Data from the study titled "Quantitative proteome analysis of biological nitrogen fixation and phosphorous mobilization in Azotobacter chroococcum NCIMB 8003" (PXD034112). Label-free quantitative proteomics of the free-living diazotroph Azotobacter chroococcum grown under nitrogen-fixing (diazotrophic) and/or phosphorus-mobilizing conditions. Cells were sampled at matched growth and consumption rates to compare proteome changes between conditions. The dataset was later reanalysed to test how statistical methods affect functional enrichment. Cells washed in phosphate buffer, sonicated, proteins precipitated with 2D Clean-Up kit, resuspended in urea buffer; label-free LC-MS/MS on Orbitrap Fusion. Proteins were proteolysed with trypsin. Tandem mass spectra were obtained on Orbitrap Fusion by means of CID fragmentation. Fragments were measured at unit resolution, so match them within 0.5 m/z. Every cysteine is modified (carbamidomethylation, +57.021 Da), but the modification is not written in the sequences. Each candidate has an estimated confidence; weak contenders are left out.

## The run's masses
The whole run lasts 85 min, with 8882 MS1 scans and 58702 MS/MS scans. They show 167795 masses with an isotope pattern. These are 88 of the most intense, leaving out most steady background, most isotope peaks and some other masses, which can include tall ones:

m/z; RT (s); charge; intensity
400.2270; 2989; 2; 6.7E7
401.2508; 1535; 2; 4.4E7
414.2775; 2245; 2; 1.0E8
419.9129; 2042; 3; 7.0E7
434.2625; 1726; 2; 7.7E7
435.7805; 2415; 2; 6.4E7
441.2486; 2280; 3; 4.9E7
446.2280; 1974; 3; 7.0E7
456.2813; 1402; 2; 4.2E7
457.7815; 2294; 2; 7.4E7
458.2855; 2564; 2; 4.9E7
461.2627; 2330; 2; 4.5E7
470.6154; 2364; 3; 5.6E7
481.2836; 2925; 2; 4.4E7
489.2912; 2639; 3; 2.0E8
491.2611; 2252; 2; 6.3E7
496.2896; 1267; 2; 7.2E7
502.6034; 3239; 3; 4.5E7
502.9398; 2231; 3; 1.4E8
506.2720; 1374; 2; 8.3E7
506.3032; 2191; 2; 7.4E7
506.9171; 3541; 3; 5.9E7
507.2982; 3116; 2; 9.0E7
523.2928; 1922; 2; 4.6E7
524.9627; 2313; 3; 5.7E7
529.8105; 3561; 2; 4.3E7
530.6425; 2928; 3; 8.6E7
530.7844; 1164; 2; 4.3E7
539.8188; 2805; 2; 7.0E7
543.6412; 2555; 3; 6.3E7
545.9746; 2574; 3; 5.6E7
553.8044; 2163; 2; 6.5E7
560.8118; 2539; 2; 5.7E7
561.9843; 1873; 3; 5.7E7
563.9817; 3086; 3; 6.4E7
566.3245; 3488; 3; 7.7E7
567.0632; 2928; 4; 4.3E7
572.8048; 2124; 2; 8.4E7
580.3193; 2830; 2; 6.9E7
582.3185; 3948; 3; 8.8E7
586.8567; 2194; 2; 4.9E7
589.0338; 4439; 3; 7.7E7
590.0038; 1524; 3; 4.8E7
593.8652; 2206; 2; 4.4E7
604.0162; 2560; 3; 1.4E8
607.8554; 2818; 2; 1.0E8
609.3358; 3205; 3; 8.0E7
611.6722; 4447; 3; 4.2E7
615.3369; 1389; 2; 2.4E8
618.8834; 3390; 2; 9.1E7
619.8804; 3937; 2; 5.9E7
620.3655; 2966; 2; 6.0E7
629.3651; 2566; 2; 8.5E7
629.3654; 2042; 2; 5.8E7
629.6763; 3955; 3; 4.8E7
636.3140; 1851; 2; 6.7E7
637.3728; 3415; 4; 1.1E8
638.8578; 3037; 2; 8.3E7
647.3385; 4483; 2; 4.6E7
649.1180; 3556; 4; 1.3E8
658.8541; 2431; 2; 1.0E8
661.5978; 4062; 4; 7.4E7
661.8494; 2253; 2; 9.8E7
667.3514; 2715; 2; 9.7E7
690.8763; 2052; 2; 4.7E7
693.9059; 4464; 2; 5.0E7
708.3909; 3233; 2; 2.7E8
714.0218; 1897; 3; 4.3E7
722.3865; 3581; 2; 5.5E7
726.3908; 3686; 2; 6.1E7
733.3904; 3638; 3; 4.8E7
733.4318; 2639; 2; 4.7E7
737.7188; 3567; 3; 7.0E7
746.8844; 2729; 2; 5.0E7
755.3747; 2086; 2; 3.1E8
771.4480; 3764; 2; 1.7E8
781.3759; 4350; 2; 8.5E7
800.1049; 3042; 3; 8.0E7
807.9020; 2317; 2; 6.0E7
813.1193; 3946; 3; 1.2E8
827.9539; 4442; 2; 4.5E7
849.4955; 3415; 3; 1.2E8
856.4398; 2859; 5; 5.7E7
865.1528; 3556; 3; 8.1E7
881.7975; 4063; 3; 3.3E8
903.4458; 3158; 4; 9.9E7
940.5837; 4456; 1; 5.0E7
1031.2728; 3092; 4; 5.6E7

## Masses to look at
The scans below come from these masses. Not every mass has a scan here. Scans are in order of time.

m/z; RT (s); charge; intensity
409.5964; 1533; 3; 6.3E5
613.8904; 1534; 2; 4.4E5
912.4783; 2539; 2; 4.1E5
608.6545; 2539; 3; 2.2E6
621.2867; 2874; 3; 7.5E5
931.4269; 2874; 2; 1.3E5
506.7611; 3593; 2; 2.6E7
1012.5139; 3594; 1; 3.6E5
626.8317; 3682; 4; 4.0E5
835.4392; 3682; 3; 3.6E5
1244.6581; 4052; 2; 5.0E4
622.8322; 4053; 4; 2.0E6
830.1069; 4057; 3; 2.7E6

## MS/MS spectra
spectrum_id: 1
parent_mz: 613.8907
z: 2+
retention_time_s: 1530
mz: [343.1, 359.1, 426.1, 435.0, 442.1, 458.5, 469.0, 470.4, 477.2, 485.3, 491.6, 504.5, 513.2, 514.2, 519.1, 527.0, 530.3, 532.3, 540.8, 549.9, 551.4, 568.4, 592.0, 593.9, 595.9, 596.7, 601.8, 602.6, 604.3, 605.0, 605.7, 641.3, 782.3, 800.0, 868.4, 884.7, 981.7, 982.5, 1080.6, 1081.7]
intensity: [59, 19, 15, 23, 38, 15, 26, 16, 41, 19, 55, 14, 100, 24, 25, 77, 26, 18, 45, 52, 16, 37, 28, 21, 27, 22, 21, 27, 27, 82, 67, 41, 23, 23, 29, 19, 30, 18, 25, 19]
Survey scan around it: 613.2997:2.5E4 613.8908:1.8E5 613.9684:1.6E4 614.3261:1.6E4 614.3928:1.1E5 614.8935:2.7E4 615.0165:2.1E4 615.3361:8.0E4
Peak labels: 359.1 -> y3; 884.7 -> y8; 343.1 -> b3; 513.2 -> b5; 641.3 -> b6; 868.4 -> b8; 1080.6 -> b10; 540.8 -> b10²⁺; 485.3 -> a5; 605.0 -> p-H2O²⁺; 605.7 -> p-NH3²⁺; 514.2 -> b5 M+1; 1081.7 -> b10 M+1
First choice: RADAVKQVLVK
How sure: 98%

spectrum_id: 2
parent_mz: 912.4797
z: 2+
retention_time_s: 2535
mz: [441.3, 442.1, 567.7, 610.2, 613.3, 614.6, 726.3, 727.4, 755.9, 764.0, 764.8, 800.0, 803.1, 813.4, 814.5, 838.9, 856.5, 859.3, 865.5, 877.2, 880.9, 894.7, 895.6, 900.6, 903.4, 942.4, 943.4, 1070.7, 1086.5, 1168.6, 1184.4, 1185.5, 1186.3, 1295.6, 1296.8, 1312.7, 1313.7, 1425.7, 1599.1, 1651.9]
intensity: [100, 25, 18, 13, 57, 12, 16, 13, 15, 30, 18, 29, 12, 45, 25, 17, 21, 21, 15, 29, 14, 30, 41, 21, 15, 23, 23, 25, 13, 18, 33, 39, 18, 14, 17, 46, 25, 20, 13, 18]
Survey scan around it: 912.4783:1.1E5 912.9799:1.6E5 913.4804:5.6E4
Peak labels: 441.3 -> y3; 613.3 -> y5; 726.3 -> y6; 813.4 -> y7; 942.4 -> y8; 1184.4 -> y10; 1312.7 -> y11; 1425.7 -> y12; 764.0 -> y13²⁺; 1295.6 -> y11-NH3; 865.5 -> b8-NH3; 903.4 -> p-H2O²⁺; 442.1 -> y3 M+1; 814.5 -> y7 M+1; 1313.7 -> y11 M+1
First choice: LLATLQNQESLGDHER
How sure: 99%

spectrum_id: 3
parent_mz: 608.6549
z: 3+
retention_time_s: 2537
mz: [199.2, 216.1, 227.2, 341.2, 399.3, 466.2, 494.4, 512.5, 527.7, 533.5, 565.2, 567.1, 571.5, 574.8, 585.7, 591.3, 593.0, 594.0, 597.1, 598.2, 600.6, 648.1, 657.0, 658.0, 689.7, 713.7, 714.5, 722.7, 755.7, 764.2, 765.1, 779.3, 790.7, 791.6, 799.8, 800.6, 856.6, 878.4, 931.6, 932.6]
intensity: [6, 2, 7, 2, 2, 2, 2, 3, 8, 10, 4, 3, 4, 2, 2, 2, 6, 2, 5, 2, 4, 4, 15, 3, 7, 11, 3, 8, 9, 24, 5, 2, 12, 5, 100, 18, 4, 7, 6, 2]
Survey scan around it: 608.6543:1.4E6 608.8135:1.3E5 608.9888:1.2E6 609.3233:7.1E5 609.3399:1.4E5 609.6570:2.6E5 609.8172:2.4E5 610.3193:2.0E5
Peak labels: 593.0 -> y10²⁺; 657.0 -> y11²⁺; 713.7 -> y12²⁺; 764.2 -> y13²⁺; 799.8 -> y14²⁺; 533.5 -> y14³⁺; 227.2 -> b2; 399.3 -> b4; 512.5 -> b5; 790.7 -> y14-H2O²⁺; 494.4 -> b5-H2O; 199.2 -> a2
First choice: LLATLQNQESLGDHER
How sure: 90%

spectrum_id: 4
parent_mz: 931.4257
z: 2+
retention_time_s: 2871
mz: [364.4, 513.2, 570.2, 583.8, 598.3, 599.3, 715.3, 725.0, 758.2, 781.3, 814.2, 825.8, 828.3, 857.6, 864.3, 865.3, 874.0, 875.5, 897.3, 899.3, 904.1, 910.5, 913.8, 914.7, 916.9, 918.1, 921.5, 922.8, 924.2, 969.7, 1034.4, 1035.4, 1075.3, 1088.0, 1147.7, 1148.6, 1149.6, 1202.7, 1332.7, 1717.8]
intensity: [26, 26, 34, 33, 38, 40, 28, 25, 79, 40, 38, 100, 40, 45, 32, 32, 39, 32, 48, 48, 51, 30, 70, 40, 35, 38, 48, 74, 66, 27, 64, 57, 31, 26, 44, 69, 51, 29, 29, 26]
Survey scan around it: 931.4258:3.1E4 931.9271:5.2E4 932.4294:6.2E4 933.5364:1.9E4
Peak labels: 364.4 -> y3; 598.3 -> y5; 758.2 -> y6; 921.5 -> y7; 1034.4 -> y8; 1147.7 -> y9; 1332.7 -> y11; 781.3 -> y13²⁺; 715.3 -> b7; 828.3 -> b8; 513.2 -> b5-NH3; 570.2 -> b6-NH3; 922.8 -> p-H2O²⁺
First choice: NGEDNGKLLYCSFCGK
How sure: 99%

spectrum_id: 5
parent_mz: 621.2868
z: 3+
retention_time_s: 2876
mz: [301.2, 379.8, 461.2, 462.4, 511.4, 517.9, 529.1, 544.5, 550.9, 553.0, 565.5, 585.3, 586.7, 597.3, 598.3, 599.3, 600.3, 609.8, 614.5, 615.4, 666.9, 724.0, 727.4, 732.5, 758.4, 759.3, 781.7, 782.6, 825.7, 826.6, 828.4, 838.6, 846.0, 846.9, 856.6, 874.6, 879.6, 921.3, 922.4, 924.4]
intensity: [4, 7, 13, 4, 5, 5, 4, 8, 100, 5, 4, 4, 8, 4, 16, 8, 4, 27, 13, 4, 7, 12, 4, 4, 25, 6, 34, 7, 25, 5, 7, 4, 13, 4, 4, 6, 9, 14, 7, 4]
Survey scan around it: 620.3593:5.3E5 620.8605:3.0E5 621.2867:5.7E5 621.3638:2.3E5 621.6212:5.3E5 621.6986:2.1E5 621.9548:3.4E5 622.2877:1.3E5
The same neutral mass as scan 4, in a different charge state and at about the same time. Recurring here: scan 4's b8, y5, y6, y7 and y13²⁺.
Peak labels: 511.4 -> y4; 598.3 -> y5; 758.4 -> y6; 379.8 -> y6²⁺; 921.3 -> y7; 461.2 -> y7²⁺; 517.9 -> y8²⁺; 666.9 -> y11²⁺; 724.0 -> y12²⁺; 781.7 -> y13²⁺; 846.0 -> y14²⁺; 874.6 -> y15²⁺; 301.2 -> b3; 828.4 -> b8; 553.0 -> b10²⁺; 599.3 -> y5 M+1; 759.3 -> y6 M+1; 922.4 -> y7 M+1
First choice: NGEDNGKLLYCSFCGK
How sure: 99%

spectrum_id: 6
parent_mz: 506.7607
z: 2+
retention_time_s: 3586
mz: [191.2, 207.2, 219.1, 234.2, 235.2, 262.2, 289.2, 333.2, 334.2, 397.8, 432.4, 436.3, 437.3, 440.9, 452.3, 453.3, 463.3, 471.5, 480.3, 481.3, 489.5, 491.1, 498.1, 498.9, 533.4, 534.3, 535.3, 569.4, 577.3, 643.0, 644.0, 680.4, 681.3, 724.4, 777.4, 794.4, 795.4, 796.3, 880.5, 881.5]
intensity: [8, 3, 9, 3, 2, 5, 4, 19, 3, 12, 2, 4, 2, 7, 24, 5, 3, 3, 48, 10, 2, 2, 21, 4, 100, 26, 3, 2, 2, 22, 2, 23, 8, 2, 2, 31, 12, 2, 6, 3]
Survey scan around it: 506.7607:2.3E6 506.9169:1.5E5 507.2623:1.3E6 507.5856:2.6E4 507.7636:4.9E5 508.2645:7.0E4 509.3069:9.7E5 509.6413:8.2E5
Peak labels: 289.2 -> y2; 436.3 -> y3; 533.4 -> y4; 680.4 -> y5; 794.4 -> y6; 397.8 -> y6²⁺; 471.5 -> y7²⁺; 219.1 -> b2; 333.2 -> b3; 480.3 -> b4; 577.3 -> b5; 724.4 -> b6; 880.5 -> b7; 777.4 -> y6-NH3; 463.3 -> b4-NH3; 191.2 -> a2; 452.3 -> a4; 481.3 -> b4 M+1; 534.3 -> y4 M+1; 681.3 -> y5 M+1; 795.4 -> y6 M+1; 881.5 -> b7 M+1
First choice: AFNFPFRN
How sure: 99%

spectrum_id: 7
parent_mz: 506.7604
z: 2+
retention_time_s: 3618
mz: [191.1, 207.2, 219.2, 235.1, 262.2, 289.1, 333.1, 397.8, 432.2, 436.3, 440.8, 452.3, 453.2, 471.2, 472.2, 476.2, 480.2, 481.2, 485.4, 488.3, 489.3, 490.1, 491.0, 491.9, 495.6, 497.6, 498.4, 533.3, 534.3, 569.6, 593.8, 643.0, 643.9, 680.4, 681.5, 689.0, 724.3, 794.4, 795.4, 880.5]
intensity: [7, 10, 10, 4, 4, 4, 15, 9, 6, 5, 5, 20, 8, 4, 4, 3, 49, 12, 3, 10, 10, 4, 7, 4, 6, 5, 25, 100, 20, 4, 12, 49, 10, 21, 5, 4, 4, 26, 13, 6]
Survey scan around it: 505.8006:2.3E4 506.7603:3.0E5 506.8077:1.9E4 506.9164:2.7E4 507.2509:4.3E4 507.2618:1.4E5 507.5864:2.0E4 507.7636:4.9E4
Same precursor as scan 6. The peaks in common include that scan's b7, y2, y3, y4, y5, y6, y6²⁺ and y7²⁺.
Peak labels: 289.1 -> y2; 436.3 -> y3; 533.3 -> y4; 680.4 -> y5; 794.4 -> y6; 397.8 -> y6²⁺; 471.2 -> y7²⁺; 219.2 -> b2; 333.1 -> b3; 480.2 -> b4; 724.3 -> b6; 880.5 -> b7; 440.8 -> b7²⁺; 191.1 -> a2; 452.3 -> a4; 481.2 -> b4 M+1; 534.3 -> y4 M+1; 681.5 -> y5 M+1; 795.4 -> y6 M+1
First choice: AFNFPFRN
How sure: 99%

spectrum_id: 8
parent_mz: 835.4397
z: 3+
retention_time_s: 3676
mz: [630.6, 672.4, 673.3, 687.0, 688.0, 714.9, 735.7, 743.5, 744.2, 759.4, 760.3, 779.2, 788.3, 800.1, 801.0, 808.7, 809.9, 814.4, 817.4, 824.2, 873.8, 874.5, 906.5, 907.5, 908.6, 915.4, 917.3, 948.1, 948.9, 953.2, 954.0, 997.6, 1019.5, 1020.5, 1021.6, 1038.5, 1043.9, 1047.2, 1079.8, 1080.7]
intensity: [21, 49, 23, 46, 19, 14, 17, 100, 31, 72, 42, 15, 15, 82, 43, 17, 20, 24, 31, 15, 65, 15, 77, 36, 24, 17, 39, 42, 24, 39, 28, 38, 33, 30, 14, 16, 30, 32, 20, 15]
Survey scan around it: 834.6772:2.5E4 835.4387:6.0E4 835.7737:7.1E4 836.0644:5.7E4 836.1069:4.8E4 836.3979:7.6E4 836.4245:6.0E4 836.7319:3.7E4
Peak labels: 672.4 -> y6; 759.4 -> y7; 906.5 -> y8; 1019.5 -> y9; 630.6 -> b11²⁺; 687.0 -> b12²⁺; 800.1 -> b14²⁺; 873.8 -> b15²⁺; 917.3 -> b16²⁺; 1079.8 -> b19²⁺; 743.5 -> b13²⁺ or y20³⁺; 673.3 -> y6 M+1; 760.3 -> y7 M+1; 907.5 -> y8 M+1
First choice: YLKDHDTSGLEILIM[Oxidation]SPVEATR
How sure: 90%

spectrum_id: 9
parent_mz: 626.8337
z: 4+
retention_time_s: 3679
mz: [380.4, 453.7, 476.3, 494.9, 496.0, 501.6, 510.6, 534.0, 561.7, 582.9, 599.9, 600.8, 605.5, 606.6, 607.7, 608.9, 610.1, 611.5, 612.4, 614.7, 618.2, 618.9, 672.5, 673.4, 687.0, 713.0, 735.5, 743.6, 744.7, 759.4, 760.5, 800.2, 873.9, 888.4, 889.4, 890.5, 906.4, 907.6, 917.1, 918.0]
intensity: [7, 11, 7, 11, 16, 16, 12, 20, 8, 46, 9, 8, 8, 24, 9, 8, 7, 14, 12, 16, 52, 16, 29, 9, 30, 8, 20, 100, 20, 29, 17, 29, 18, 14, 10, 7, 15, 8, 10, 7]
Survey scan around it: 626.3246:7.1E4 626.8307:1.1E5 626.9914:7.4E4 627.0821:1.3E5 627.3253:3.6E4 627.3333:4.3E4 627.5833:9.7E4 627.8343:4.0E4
Same neutral mass as scan 8, at another charge and at about the same time. Shared peaks include that scan's b12²⁺, b14²⁺, b16²⁺, y6, y7 and y8.
Peak labels: 476.3 -> y4; 672.5 -> y6; 759.4 -> y7; 380.4 -> y7²⁺; 906.4 -> y8; 510.6 -> y9²⁺; 687.0 -> b12²⁺; 800.2 -> b14²⁺; 582.9 -> b15³⁺; 917.1 -> b16²⁺; 888.4 -> y8-H2O; 743.6 -> b13²⁺ or y20³⁺; 673.4 -> y6 M+1; 760.5 -> y7 M+1; 889.4 -> y8-H2O M+1
First choice: YLKDHDTSGLEILIM[Oxidation]SPVEATR
How sure: 90%

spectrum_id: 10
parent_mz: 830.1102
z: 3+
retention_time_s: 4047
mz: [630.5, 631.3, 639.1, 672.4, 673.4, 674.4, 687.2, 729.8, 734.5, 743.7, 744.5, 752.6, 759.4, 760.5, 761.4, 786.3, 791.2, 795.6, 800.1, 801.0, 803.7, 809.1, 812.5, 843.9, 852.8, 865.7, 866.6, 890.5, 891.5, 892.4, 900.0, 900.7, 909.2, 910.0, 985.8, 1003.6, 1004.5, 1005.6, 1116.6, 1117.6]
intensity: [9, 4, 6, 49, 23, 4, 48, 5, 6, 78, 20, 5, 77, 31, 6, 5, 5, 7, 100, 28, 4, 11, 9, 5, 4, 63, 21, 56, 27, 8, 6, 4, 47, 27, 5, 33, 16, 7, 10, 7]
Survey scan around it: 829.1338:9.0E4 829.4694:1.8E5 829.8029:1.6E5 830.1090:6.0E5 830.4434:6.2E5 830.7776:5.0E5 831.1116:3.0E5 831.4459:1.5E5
Against scan 8, this peptide measures about 15.99 Da lighter. Shared peaks include scan 8's b11²⁺, b12²⁺, b14²⁺, y6 and y7. Moved by the same mass, divided by the ion's charge: scan 8's b15²⁺ to 865.7, b16²⁺ to 909.2, y8 to 890.5, y9 to 1003.6.
Peak labels: 672.4 -> y6; 759.4 -> y7; 890.5 -> y8; 1003.6 -> y9; 1116.6 -> y10; 630.5 -> b11²⁺; 687.2 -> b12²⁺; 743.7 -> b13²⁺; 800.1 -> b14²⁺; 865.7 -> b15²⁺; 909.2 -> b16²⁺; 900.0 -> b16-H2O²⁺; 673.4 -> y6 M+1; 760.5 -> y7 M+1; 891.5 -> y8 M+1; 1004.5 -> y9 M+1; 1117.6 -> y10 M+1
First choice: YLKDHDTSGLEILIMSPVEATR
How sure: 90%

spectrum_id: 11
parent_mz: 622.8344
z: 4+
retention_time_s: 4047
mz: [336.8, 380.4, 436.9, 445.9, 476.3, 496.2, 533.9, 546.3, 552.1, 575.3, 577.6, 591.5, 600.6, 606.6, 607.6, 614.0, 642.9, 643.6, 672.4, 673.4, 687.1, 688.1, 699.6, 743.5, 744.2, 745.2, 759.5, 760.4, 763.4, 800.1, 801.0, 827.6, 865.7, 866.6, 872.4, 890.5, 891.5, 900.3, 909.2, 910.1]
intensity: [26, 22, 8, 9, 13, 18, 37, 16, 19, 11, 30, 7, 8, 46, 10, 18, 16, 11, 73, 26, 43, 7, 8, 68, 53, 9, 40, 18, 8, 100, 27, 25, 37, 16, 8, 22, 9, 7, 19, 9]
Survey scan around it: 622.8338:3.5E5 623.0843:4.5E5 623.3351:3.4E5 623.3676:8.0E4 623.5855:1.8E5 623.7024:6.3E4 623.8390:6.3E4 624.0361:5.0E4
Same neutral mass as scan 10, at another charge and at about the same time. Shared peaks include that scan's b12²⁺, b13²⁺, b14²⁺, b15²⁺, b16²⁺, y6, y7 and y8.
Peak labels: 476.3 -> y4; 575.3 -> y5; 672.4 -> y6; 336.8 -> y6²⁺; 759.5 -> y7; 380.4 -> y7²⁺; 890.5 -> y8; 445.9 -> y8²⁺; 687.1 -> b12²⁺; 743.5 -> b13²⁺; 496.2 -> b13³⁺; 800.1 -> b14²⁺; 533.9 -> b14³⁺; 865.7 -> b15²⁺; 577.6 -> b15³⁺; 909.2 -> b16²⁺; 872.4 -> y8-H2O; 606.6 -> b16³⁺ or y11-H2O²⁺; 673.4 -> y6 M+1; 760.4 -> y7 M+1; 891.5 -> y8 M+1
First choice: YLKDHDTSGLEILIMSPVEATR
How sure: 90%

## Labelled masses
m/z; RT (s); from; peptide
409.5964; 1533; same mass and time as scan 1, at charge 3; RADAVKQVLVK
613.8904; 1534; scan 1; RADAVKQVLVK
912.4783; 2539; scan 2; LLATLQNQESLGDHER
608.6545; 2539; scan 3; LLATLQNQESLGDHER
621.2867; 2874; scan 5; NGEDNGKLLYCSFCGK
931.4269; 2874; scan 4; NGEDNGKLLYCSFCGK
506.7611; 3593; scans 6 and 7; AFNFPFRN
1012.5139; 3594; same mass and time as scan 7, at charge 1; AFNFPFRN
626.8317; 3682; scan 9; YLKDHDTSGLEILIM[Oxidation]SPVEATR
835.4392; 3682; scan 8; YLKDHDTSGLEILIM[Oxidation]SPVEATR
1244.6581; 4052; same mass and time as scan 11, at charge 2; YLKDHDTSGLEILIMSPVEATR
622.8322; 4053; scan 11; YLKDHDTSGLEILIMSPVEATR
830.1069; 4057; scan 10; YLKDHDTSGLEILIMSPVEATR